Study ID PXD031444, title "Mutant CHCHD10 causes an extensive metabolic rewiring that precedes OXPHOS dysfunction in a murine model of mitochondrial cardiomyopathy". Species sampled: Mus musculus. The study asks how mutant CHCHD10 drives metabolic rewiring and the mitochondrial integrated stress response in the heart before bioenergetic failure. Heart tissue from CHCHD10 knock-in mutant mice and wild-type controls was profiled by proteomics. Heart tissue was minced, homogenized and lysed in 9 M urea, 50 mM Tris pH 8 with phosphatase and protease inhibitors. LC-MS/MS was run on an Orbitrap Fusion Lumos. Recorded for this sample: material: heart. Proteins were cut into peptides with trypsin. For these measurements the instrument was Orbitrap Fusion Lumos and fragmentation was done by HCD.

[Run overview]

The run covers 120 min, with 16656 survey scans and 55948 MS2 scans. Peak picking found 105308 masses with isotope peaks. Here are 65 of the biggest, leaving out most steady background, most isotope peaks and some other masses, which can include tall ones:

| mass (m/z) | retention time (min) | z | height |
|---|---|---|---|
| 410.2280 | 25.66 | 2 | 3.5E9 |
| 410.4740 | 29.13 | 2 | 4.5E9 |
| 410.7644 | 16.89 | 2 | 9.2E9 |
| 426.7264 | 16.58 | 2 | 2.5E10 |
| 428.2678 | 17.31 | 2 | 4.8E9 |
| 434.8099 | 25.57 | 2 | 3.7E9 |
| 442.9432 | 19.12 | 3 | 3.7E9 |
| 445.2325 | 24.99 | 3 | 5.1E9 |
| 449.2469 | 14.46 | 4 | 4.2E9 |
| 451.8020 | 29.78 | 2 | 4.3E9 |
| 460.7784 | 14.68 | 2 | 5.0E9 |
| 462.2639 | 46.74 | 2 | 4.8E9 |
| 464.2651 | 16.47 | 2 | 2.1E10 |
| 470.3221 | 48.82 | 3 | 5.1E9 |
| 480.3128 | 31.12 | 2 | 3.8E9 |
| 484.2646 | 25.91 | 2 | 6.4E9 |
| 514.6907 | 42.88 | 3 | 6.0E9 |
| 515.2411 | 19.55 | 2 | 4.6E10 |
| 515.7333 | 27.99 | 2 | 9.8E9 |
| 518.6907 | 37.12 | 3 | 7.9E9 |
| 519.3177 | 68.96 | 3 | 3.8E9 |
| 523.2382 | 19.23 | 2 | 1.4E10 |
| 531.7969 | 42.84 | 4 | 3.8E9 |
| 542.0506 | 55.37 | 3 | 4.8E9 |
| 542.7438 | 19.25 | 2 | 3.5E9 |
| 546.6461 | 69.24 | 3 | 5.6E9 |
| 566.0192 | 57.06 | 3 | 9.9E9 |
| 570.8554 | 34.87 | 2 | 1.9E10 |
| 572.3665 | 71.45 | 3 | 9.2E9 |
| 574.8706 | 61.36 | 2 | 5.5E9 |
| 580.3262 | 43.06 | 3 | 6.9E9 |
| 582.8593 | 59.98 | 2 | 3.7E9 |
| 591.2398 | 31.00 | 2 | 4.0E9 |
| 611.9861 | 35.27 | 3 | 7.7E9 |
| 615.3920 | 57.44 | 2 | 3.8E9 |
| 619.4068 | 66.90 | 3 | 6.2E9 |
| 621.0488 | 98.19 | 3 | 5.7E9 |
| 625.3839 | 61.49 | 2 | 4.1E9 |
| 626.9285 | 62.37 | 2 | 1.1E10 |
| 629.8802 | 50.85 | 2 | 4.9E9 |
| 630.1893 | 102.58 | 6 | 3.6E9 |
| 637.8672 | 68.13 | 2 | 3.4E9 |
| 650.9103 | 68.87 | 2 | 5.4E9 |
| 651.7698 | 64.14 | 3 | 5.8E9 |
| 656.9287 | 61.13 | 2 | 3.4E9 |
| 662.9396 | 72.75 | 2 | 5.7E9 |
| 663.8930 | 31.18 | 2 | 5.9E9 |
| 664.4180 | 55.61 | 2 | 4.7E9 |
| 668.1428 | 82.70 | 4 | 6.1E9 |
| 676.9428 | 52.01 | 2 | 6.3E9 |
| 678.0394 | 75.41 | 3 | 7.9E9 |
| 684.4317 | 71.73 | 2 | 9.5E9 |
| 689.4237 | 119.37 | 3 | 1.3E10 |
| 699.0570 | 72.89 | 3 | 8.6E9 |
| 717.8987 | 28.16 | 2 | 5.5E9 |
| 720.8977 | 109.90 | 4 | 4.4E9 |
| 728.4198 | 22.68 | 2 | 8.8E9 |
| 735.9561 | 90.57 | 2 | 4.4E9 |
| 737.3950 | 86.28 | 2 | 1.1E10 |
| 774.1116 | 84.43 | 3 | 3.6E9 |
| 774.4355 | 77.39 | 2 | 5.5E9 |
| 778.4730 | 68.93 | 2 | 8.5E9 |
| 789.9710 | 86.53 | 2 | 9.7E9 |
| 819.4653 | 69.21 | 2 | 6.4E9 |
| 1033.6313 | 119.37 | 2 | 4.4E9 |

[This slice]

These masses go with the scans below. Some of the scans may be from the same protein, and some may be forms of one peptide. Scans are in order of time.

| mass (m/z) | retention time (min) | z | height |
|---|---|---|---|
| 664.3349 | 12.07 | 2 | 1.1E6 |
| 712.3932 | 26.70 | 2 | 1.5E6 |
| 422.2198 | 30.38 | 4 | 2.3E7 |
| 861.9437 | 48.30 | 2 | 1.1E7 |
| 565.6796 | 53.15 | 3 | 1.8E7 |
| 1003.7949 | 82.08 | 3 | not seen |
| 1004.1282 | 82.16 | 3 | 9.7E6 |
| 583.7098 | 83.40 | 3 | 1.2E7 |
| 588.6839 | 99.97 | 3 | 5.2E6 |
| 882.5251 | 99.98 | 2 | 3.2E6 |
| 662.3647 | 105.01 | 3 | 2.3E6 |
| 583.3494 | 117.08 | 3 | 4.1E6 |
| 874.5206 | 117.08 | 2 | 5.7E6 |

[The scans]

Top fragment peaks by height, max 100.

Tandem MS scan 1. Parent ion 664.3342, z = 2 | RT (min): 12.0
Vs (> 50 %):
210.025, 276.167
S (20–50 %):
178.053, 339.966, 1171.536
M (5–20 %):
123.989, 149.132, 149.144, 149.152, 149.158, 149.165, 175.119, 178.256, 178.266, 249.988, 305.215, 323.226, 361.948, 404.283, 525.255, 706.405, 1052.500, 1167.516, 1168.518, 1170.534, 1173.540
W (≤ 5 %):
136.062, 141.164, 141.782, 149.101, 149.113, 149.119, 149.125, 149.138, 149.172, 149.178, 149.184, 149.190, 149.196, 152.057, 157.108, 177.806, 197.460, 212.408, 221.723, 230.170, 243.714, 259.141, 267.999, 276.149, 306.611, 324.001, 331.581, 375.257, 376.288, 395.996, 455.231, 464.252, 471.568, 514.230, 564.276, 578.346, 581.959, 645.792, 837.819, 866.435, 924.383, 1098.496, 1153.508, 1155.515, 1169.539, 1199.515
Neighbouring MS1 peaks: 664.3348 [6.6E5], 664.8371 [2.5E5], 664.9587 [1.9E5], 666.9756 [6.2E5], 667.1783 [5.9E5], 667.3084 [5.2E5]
Annotation: y1 at 175.119, y2 at 276.167, y8 at 924.383, b1 at 404.283, b3 at 578.346, b4 at 706.405, b5 at 866.435, b7 at 1052.500, y1-H2O at 157.108, y2-NH3 at 259.141, a1 at 376.288, whole tag at 305.215
Ranking: {"[+304.2071]-VSSQC[+57.0215]ADTR": "99%"}
From: von Willebrand factor (Vwf, Q8CIZ8)

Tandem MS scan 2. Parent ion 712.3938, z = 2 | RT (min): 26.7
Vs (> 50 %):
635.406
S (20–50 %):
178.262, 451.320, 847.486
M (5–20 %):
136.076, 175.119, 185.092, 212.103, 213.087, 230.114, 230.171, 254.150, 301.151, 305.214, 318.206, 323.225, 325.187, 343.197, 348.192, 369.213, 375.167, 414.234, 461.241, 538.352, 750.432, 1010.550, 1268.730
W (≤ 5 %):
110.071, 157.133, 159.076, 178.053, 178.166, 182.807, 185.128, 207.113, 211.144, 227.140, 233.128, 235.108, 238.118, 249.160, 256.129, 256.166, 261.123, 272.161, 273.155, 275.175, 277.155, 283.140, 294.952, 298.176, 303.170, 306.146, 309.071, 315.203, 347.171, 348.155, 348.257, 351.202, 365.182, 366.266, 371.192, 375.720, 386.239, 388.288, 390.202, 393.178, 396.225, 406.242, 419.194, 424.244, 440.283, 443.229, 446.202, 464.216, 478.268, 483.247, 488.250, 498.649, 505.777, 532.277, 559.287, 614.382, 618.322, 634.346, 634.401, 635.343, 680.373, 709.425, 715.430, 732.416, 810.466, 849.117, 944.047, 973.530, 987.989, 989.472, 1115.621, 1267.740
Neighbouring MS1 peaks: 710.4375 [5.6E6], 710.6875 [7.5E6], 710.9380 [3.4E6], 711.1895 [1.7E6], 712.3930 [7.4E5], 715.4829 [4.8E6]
Annotation: y1 at 451.320, y2 at 538.352, y3 at 635.406, y4 at 750.432, y5 at 847.486, y5²⁺ at 424.244, y6 at 1010.550, y6²⁺ at 505.777, b2 at 185.128, b3 at 272.161, b4 at 343.197, b5 at 414.234, y4-H2O at 732.416, b3-H2O at 254.150, b4-H2O at 325.187, b5-H2O at 396.225, b6-H2O at 559.287, a2 at 157.133, a4 at 315.203, a5 at 386.239, internal-AS at 159.076, internal-PS at 185.092, internal-AY-CO at 207.113, internal-ASA-H2O at 212.103, internal-PD at 213.087, internal-ASA at 230.114, internal-YP-CO at 233.128, internal-AY at 235.108, internal-YP at 261.123, internal-ASAA at 301.151, internal-AAY at 306.146, internal-SAAY at 393.178, imm. Y at 136.076, whole tag at 305.214
Ranking: {"LASAAYPDPSK[+304.2071]": "99%"}
From: Tyrosine--tRNA ligase, cytoplasmic (Yars1, Q91WQ3)

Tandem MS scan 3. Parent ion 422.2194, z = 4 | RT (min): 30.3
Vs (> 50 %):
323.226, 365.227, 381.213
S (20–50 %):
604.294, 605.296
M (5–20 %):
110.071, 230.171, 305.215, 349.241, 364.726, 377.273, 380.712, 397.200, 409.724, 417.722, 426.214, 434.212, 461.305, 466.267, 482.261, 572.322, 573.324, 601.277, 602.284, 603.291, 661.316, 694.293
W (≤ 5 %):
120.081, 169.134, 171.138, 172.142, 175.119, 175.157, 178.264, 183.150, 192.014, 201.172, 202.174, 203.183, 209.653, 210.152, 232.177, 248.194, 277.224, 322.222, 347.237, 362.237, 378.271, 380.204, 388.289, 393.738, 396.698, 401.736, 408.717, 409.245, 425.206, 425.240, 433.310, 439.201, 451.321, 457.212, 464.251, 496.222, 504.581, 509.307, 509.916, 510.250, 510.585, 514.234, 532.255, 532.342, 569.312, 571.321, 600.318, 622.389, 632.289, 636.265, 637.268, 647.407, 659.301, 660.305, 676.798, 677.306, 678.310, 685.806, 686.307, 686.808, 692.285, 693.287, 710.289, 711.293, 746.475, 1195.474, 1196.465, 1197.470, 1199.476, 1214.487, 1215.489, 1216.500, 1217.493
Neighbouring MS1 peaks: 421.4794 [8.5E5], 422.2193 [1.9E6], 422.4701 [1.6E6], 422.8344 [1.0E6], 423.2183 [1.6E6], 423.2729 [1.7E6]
Annotation: no ion series assigned
Ranking: unassigned

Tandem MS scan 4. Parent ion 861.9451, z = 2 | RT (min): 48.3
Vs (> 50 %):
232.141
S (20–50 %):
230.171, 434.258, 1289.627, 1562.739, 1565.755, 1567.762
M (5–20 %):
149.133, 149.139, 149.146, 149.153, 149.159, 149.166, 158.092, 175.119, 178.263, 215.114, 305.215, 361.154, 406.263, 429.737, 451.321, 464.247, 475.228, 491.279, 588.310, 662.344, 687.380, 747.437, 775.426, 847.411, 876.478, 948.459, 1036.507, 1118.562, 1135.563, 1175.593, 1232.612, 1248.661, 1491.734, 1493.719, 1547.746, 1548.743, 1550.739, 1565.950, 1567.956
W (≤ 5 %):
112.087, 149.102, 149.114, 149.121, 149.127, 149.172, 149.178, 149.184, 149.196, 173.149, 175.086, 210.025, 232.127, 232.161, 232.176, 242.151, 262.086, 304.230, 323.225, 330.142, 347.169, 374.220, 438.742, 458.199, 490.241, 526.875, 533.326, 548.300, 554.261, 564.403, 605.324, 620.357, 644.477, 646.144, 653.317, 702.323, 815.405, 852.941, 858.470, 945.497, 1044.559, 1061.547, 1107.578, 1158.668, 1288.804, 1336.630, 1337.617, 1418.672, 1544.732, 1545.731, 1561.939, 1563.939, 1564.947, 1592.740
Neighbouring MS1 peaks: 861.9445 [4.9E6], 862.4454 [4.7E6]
Annotation: y1 at 175.119, y2 at 232.141, y3 at 347.169, y4 at 475.228, y5 at 588.310, y6 at 687.380, y7 at 847.411, y8 at 948.459, y9 at 1061.547, y10 at 1118.562, y11 at 1175.593, y12 at 1232.612, y13 at 1289.627, b1 at 434.258, b2 at 491.279, b3 at 548.300, b4 at 605.324, b5 at 662.344, b6 at 775.426, b7 at 876.478, b8 at 1036.507, b10 at 1248.661, b12 at 1491.734, y1-NH3 at 158.092, y2-NH3 at 215.114, y3-NH3 at 330.142, y4-NH3 at 458.199, b7-H2O at 858.470, a1 at 406.263, a6 at 747.437, parent-H2O²⁺ at 852.941, internal-LQ at 242.151, internal-TC[+57.0215] at 262.086, internal-TC[+57.0215]V at 361.154, imm. R-NH3 at 112.087, whole tag at 305.215
Ranking: {"[+304.2071]-EGGGGITC[+57.0215]VLQDGR": "99%"}
From: Oxygen-dependent coproporphyrinogen-III oxidase, mitochondrial (Cpox, P36552)

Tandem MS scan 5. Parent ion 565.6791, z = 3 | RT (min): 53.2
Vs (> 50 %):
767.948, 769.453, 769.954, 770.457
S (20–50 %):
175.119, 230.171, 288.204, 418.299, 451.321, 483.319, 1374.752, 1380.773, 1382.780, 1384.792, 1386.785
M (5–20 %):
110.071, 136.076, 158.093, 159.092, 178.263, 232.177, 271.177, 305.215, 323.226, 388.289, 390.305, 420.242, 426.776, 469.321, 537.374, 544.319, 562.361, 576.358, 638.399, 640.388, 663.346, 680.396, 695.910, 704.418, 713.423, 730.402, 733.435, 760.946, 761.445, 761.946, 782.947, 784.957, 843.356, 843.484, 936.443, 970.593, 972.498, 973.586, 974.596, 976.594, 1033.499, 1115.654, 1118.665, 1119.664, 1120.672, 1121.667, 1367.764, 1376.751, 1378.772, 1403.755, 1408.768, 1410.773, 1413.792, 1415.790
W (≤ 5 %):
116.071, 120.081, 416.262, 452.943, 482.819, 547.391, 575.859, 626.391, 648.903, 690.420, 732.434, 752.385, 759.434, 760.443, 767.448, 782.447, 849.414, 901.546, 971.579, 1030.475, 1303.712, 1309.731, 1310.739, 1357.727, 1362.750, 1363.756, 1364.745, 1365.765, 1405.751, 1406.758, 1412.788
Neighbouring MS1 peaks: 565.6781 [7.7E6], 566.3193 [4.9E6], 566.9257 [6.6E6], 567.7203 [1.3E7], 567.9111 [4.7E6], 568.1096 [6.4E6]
Annotation: y1 at 175.119, y2 at 288.204, y3 at 416.262, y4 at 544.319, y5 at 730.402, y6 at 843.484, y7²⁺ at 638.399, b1 at 420.242, b2²⁺ at 426.776, b3²⁺ at 483.319, b4²⁺ at 576.358, b5²⁺ at 640.388, b6²⁺ at 704.418, y1-NH3 at 158.093, y2-NH3 at 271.177, b6-NH3²⁺ at 695.910, imm. W at 159.092, whole tag at 305.215
Ranking: {"[+304.2071]-DK[+304.2071]LWQQLR": "99%"}
From: Oxygen-dependent coproporphyrinogen-III oxidase, mitochondrial (Cpox, P36552)

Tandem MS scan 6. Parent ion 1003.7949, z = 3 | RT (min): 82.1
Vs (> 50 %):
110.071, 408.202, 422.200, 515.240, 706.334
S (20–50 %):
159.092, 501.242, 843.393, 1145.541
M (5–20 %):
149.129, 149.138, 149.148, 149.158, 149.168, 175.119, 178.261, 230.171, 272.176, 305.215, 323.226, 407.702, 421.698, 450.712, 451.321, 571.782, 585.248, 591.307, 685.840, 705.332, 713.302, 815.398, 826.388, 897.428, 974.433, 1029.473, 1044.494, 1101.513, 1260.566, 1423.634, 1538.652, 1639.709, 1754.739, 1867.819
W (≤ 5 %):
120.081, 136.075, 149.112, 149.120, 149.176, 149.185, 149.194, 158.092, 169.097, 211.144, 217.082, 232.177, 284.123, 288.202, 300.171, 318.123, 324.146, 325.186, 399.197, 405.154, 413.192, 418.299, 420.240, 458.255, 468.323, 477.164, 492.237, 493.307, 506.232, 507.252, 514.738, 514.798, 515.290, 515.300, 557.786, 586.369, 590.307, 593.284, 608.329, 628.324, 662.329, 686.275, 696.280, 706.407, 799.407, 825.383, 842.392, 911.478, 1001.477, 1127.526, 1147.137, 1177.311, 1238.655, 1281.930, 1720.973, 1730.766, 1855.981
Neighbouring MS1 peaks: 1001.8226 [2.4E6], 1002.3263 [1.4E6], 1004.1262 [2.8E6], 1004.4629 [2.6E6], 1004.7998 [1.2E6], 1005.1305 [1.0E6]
Annotation: y1 at 175.119, y4 at 585.248, y5 at 713.302, y6 at 826.388, y7 at 897.428, y8 at 1044.494, y9 at 1145.541, y10 at 1260.566, y11 at 1423.634, y12 at 1538.652, y13 at 1639.709, y14 at 1754.739, y15 at 1867.819, b3 at 591.307, b4 at 706.334, b5 at 843.393, b5²⁺ at 422.200, b6 at 1029.473, b6²⁺ at 515.240, b7²⁺ at 571.782, b8²⁺ at 628.324, b9²⁺ at 685.840, y1-NH3 at 158.092, y2-NH3 at 318.123, y3-NH3 at 405.154, y4-H2O²⁺ at 284.123, y5-NH3 at 696.280, y9-H2O at 1127.526, b5-H2O at 825.383, b5-H2O²⁺ at 413.192, b6-H2O²⁺ at 506.232, b14-H2O²⁺ at 974.433, a5 at 815.398, a6 at 1001.477, internal-DT at 217.082, internal-WI-CO at 272.176, internal-WI at 300.171, internal-HW at 324.146, imm. H at 110.071, imm. F at 120.081, imm. Y at 136.075, imm. W at 159.092, whole tag at 305.215
Ranking: {"[+304.2071]-GNDDHWIIDTDYDTFALQYSC[+57.0215]R": "99%"}
From: Retinol-binding protein 4 (Rbp4, Q00724)

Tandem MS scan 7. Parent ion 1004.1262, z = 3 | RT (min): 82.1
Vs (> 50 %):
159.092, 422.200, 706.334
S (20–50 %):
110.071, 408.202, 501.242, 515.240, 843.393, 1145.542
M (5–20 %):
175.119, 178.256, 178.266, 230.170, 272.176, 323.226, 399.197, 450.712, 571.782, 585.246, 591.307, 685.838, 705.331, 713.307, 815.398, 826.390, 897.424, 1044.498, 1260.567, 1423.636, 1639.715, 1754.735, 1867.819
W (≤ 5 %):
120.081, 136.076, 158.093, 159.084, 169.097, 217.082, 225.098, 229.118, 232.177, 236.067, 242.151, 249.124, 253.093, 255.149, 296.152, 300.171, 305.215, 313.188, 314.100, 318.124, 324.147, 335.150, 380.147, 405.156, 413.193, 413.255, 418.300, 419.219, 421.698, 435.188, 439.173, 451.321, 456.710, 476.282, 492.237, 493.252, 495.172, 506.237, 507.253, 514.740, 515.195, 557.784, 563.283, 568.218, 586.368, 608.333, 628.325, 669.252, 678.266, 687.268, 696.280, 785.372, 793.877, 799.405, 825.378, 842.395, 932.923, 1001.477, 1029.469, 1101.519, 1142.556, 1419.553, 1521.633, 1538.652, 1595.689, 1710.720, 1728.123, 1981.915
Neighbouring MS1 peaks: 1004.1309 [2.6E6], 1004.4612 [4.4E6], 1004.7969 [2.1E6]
Annotation: y1 at 175.119, y2 at 335.150, y4 at 585.246, y5 at 713.307, y6 at 826.390, y7 at 897.424, y8 at 1044.498, y9 at 1145.542, y10 at 1260.567, y11 at 1423.636, y12 at 1538.652, y13 at 1639.715, y14 at 1754.735, y15 at 1867.819, b2 at 476.282, b3 at 591.307, b4 at 706.334, b5 at 843.393, b5²⁺ at 422.200, b6 at 1029.469, b6²⁺ at 515.240, b7 at 1142.556, b7²⁺ at 571.782, b8²⁺ at 628.325, b9²⁺ at 685.838, b11²⁺ at 793.877, b13²⁺ at 932.923, y1-NH3 at 158.093, y2-NH3 at 318.124, y3-NH3 at 405.156, y4-NH3 at 568.218, y5-NH3 at 696.280, y12-NH3 at 1521.633, b5-H2O at 825.378, b5-H2O²⁺ at 413.193, b6-H2O²⁺ at 506.237, a5 at 815.398, a6 at 1001.477, internal-DT at 217.082, internal-DH-CO at 225.098, internal-ID at 229.118, internal-LQ at 242.151, internal-TF at 249.124, internal-DH at 253.093, internal-WI-CO at 272.176, internal-HW-CO at 296.152, internal-WI at 300.171, internal-ALQ at 313.188, internal-HW at 324.147, internal-TDY at 380.147, internal-WII at 413.255, internal-DTFA at 435.188, internal-DHW at 439.173, internal-DTDY at 495.172, imm. H at 110.071, imm. F at 120.081, imm. Y at 136.076, imm. W at 159.092, whole tag at 305.215
Ranking: {"[+304.2071]-GNDDHWIIDTDYDTFALQYSC[+57.0215]R as its M+1 isotope": "99%"}
From: Retinol-binding protein 4 (Rbp4, Q00724)

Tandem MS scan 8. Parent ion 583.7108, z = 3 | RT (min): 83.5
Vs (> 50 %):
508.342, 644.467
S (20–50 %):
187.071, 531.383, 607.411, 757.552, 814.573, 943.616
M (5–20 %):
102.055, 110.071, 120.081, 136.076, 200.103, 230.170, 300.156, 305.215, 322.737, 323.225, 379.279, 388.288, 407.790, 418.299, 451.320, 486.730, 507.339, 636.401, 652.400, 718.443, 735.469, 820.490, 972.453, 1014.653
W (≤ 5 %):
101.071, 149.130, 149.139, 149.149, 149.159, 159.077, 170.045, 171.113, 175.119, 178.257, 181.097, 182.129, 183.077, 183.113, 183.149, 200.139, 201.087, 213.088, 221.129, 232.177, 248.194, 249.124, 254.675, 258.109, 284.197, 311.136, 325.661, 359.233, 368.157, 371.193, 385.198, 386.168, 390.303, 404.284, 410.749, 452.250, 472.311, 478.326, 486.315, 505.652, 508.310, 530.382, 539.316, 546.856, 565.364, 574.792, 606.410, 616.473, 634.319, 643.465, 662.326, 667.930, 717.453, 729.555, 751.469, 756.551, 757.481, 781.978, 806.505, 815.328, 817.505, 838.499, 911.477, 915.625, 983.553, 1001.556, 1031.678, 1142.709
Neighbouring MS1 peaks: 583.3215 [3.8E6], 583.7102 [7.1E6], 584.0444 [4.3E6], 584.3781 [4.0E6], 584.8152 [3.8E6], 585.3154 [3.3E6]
Annotation: y1 at 451.320, y2 at 508.342, y2²⁺ at 254.675, y3 at 607.411, y4 at 735.469, y5 at 806.505, b1 at 418.299, b2 at 531.383, b3 at 644.467, b4 at 757.552, b5 at 814.573, b6 at 943.616, b7 at 1014.653, b8 at 1142.709, y4-NH3 at 718.443, a1 at 390.303, a3 at 616.473, a4 at 729.555, a6 at 915.625, internal-GE-CO at 159.077, internal-LG at 171.113, internal-EA-H2O at 183.077, internal-GE at 187.071, internal-AQ at 200.103, internal-EA at 201.087, internal-GEA at 258.109, internal-LLG at 284.197, internal-LGE at 300.156, internal-LGEA at 371.193, internal-GEAQ at 386.168, imm. Q at 101.071, imm. E at 102.055, whole tag at 305.215
Ranking: {"[+304.2071]-ILLLGEAQVGK[+304.2071]": "99%"}
From: Mitochondrial Rho GTPase 2 (Rhot2, Q8JZN7)

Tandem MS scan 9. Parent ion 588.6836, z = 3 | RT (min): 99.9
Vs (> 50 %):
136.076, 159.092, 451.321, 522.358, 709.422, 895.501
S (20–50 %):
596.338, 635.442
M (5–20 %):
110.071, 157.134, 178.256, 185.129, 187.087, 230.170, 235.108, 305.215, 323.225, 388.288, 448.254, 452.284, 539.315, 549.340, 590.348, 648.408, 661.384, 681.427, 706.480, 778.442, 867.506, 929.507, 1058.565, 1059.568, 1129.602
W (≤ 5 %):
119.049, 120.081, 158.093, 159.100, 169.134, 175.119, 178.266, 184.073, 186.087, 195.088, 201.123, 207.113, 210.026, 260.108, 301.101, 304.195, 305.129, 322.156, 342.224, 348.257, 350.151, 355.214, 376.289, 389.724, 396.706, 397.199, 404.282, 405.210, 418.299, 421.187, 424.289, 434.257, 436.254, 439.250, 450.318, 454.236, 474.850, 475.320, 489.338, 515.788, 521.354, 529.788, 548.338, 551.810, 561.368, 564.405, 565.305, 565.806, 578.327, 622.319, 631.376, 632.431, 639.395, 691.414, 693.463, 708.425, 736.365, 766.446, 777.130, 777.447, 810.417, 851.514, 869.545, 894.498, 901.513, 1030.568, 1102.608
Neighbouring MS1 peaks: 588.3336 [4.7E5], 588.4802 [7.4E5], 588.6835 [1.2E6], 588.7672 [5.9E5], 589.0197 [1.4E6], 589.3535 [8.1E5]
Annotation: y1 at 451.321, y2 at 522.358, y3 at 635.442, y4 at 706.480, y5 at 869.545, b1 at 452.284, b2 at 539.315, b3 at 596.338, b4 at 709.422, b5 at 895.501, b6 at 1058.565, b7 at 1129.602, b3-H2O at 578.327, b4-H2O at 691.414, a1 at 424.289, a4 at 681.427, a5 at 867.506, a6 at 1030.568, internal-AI-CO at 157.134, internal-AI at 185.129, internal-YA-CO at 207.113, internal-YA at 235.108, internal-WY-CO at 322.156, internal-WY at 350.151, internal-WYA at 421.187, imm. F at 120.081, imm. Y at 136.076, imm. W at 159.092, whole tag at 305.215, b6 iso1 at 1059.568
Ranking: {"[+304.2071]-FSGLWYAIAK[+304.2071]": "99%"}
From: Retinol-binding protein 4 (Rbp4, Q00724)

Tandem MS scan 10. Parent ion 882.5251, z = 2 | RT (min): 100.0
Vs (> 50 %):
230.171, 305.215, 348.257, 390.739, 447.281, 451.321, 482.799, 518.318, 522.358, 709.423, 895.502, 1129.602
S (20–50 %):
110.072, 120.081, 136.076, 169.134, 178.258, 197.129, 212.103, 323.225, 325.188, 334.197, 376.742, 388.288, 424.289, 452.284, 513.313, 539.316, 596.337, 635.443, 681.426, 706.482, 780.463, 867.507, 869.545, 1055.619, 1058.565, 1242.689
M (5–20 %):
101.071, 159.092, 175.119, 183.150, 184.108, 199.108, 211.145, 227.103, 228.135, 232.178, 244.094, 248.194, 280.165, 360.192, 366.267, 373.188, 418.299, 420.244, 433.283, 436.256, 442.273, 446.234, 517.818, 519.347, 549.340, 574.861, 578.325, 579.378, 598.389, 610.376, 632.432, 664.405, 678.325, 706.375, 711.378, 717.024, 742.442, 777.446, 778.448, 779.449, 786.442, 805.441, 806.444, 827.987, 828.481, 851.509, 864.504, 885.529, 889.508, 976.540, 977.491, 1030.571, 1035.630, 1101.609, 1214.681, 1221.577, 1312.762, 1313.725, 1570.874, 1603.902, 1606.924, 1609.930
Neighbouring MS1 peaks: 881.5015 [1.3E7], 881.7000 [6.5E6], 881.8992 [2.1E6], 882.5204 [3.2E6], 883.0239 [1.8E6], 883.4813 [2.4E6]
Same neutral mass as scan 9, in a different charge state and at about the same time. Shared peaks include scan 9's b5, b6, b7, y1, y2, y3, y4 and y5.
Annotation: y1 at 451.321, y2 at 522.358, y3 at 635.443, y4 at 706.482, y5 at 869.545, y6 at 1055.619, y9 at 1312.762, b1 at 452.284, b2 at 539.316, b3 at 596.337, b4 at 709.423, b5 at 895.502, b6 at 1058.565, b7 at 1129.602, b8 at 1242.689, b9 at 1313.725, b3-H2O at 578.325, a1 at 424.289, a4 at 681.426, a5 at 867.507, a6 at 1030.571, a7 at 1101.609, imm. F at 120.081, imm. Y at 136.076, imm. W at 159.092, whole tag at 305.215
Ranking: {"[+304.2071]-FSGLWYAIAK[+304.2071]": "99%"}
From: Retinol-binding protein 4 (Rbp4, Q00724)

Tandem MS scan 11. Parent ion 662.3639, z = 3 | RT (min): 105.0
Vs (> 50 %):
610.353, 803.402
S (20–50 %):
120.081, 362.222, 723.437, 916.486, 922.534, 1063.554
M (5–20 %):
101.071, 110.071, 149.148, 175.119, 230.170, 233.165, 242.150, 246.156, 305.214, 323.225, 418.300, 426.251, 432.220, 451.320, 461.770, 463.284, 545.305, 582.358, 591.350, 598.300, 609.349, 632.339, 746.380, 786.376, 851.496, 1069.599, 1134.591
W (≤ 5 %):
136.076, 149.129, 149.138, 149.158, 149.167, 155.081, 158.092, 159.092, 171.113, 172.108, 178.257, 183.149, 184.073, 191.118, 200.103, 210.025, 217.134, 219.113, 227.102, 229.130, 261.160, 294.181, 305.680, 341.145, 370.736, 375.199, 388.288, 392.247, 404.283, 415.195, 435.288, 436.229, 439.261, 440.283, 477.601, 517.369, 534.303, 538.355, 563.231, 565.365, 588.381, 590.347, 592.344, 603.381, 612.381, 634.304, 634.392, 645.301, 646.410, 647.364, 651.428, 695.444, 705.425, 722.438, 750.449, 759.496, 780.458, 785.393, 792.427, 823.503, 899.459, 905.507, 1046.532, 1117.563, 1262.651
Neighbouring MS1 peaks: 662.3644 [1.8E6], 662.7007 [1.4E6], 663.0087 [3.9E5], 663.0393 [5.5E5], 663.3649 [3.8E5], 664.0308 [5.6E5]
Annotation: y1 at 175.119, y2 at 246.156, y3 at 375.199, y4 at 432.220, y5 at 545.305, y6 at 632.339, y7 at 746.380, y8 at 803.402, y9 at 916.486, y10 at 1063.554, y11 at 1134.591, y12 at 1262.651, b1 at 392.247, b2 at 463.284, b3 at 610.353, b4 at 723.437, b5 at 851.496, b6 at 922.534, b7 at 1069.599, y1-NH3 at 158.092, y2-NH3 at 229.130, y4-NH3 at 415.195, y8-H2O at 785.393, y8-NH3 at 786.376, y9-NH3 at 899.459, y10-NH3 at 1046.532, y11-NH3 at 1117.563, b3-H2O at 592.344, b4-H2O at 705.425, b6-NH3 at 905.507, a2 at 435.288, a3 at 582.358, a4 at 695.444, a5 at 823.503, internal-LG at 171.113, internal-QA-CO at 172.108, internal-AF-CO at 191.118, internal-QA at 200.103, internal-AF at 219.113, internal-FL-CO at 233.165, internal-LQ at 242.150, internal-FL at 261.160, imm. Q at 101.071, imm. F at 120.081, whole tag at 305.214
Ranking: {"[+304.2071]-SAFLQAFLGNSLGEAR": "99%"}
From: Mitochondrial Rho GTPase 2 (Rhot2, Q8JZN7)

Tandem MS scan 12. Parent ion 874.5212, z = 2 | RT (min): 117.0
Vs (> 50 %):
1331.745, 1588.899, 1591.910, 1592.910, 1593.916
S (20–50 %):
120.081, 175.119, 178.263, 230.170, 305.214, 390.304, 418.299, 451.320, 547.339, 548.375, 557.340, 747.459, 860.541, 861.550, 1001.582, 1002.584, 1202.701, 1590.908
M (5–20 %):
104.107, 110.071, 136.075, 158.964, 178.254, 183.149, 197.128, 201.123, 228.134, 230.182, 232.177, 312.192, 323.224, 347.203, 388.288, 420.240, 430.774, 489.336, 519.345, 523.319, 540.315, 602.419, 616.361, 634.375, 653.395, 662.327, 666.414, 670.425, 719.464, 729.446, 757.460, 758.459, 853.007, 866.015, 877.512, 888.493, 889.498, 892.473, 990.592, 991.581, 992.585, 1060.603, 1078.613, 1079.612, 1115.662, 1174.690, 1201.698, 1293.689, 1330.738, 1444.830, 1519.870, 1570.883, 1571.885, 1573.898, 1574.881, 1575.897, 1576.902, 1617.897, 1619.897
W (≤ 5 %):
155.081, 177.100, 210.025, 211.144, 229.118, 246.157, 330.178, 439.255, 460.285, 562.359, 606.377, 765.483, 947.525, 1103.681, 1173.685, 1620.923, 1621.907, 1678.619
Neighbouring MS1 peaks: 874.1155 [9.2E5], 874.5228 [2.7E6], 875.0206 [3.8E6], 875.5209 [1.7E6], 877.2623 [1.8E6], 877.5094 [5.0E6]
Annotation: y1 at 175.119, y2 at 246.157, y3 at 347.203, y4 at 460.285, y5 at 557.340, y6 at 670.425, y7 at 757.460, y8 at 888.493, y9 at 1001.582, y11 at 1201.698, y12 at 1330.738, b1 at 418.299, b2 at 547.339, b3 at 634.375, b4 at 747.459, b5 at 860.541, b6 at 991.581, b7 at 1078.613, y3-NH3 at 330.178, y5-NH3 at 540.315, y6-NH3 at 653.395, b3-H2O at 616.361, b4-H2O at 729.446, b7-H2O at 1060.603, b8-H2O at 1173.685, a1 at 390.304, a2 at 519.345, a3 at 606.377, a4 at 719.464, parent-NH3²⁺ at 866.015, internal-PLT at 312.192, whole tag at 305.214, b5 iso1 at 861.550, b6 iso1 at 992.585, y9 iso1 at 1002.584
Ranking: {"[+304.2071]-IESILMSLPLTAR": "99%"}
From: Oxygen-dependent coproporphyrinogen-III oxidase, mitochondrial (Cpox, P36552)

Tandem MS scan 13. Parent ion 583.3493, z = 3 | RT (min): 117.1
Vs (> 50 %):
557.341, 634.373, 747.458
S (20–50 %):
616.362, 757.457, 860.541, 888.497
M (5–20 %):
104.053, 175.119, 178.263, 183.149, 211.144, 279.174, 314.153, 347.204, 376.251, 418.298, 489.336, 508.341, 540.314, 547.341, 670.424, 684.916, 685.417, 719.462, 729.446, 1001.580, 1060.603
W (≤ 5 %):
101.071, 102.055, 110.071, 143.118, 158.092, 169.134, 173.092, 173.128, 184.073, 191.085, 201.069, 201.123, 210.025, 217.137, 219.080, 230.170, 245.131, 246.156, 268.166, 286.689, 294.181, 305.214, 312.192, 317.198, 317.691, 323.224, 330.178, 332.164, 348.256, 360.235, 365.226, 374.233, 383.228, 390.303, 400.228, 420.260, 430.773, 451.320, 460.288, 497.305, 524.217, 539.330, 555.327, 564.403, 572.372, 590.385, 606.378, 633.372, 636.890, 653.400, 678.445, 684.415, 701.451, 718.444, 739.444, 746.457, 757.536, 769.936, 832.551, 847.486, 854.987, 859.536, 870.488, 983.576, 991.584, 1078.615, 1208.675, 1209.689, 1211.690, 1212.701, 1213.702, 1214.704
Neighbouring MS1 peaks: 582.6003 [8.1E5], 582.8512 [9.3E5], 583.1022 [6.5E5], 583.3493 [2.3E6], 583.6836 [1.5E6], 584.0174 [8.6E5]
The same neutral mass as scan 12, in a different charge state and at about the same time. Recurring here: that scan's y2, y3, y4, y5, y6, y7, y8 and y9.
Annotation: y1 at 175.119, y2 at 246.156, y3 at 347.204, y4 at 460.288, y5 at 557.341, y5²⁺ at 279.174, y6 at 670.424, y7 at 757.457, y8 at 888.497, y9 at 1001.580, b1 at 418.298, b2 at 547.341, b3 at 634.373, b4 at 747.458, b5 at 860.541, b6 at 991.584, b7 at 1078.615, y1-NH3 at 158.092, y3-NH3 at 330.178, y5-H2O at 539.330, y5-NH3 at 540.314, y6-NH3 at 653.400, y7-H2O at 739.444, y8-H2O at 870.488, y9-H2O at 983.576, b3-H2O at 616.362, b4-H2O at 729.446, b7-H2O at 1060.603, a1 at 390.303, a3 at 606.378, a4 at 719.462, a5 at 832.551, internal-TA at 173.092, internal-SI-CO at 173.128, internal-LP-CO at 183.149, internal-MS-CO at 191.085, internal-MS-H2O at 201.069, internal-SI at 201.123, internal-LP at 211.144, internal-LM-CO at 217.137, internal-MS at 219.080, internal-LM at 245.131, internal-PLT-H2O at 294.181, internal-PLT at 312.192, internal-LMS-H2O at 314.153, internal-LMS at 332.164, internal-PLTA at 383.228, imm. E at 102.055, imm. M at 104.053, whole tag at 305.214
Ranking: {"[+304.2071]-IESILMSLPLTAR": "99%"}
From: Oxygen-dependent coproporphyrinogen-III oxidase, mitochondrial (Cpox, P36552)

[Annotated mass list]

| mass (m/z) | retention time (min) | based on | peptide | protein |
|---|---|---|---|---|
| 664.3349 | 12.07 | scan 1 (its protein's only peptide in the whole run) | [+304.2071]-VSSQC[+57.0215]ADTR | Vwf (rests on one peptide) |
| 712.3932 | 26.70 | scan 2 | LASAAYPDPSK[+304.2071] | Yars1 |
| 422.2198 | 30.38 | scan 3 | unknown | - |
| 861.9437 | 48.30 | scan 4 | [+304.2071]-EGGGGITC[+57.0215]VLQDGR | Cpox |
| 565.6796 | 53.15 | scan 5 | [+304.2071]-DK[+304.2071]LWQQLR | Cpox |
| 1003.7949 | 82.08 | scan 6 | [+304.2071]-GNDDHWIIDTDYDTFALQYSC[+57.0215]R | Rbp4 |
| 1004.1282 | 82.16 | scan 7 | [+304.2071]-GNDDHWIIDTDYDTFALQYSC[+57.0215]R as its M+1 isotope | Rbp4 |
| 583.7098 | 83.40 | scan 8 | [+304.2071]-ILLLGEAQVGK[+304.2071] | Rhot2 |
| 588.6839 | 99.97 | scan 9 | [+304.2071]-FSGLWYAIAK[+304.2071] | Rbp4 |
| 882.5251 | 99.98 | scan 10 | [+304.2071]-FSGLWYAIAK[+304.2071] | Rbp4 |
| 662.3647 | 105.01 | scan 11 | [+304.2071]-SAFLQAFLGNSLGEAR | Rhot2 |
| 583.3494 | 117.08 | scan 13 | [+304.2071]-IESILMSLPLTAR | Cpox |
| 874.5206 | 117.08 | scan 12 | [+304.2071]-IESILMSLPLTAR | Cpox |

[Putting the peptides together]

- Scans 4, 5, 12 and 13: 3 peptides of Oxygen-dependent coproporphyrinogen-III oxidase, mitochondrial (Cpox, P36552). These scans cover residues 174-187, 370-377 and 403-415 of its 443 residues.
- Scans 6, 7, 9 and 10: 2 peptides of Retinol-binding protein 4 (Rbp4, Q00724). These scans cover residues 38-47 and 118-139 of its 201 residues.
- Scans 8 and 11: 2 peptides of Mitochondrial Rho GTPase 2 (Rhot2, Q8JZN7). These scans cover residues 7-17 and 431-446 of its 620 residues.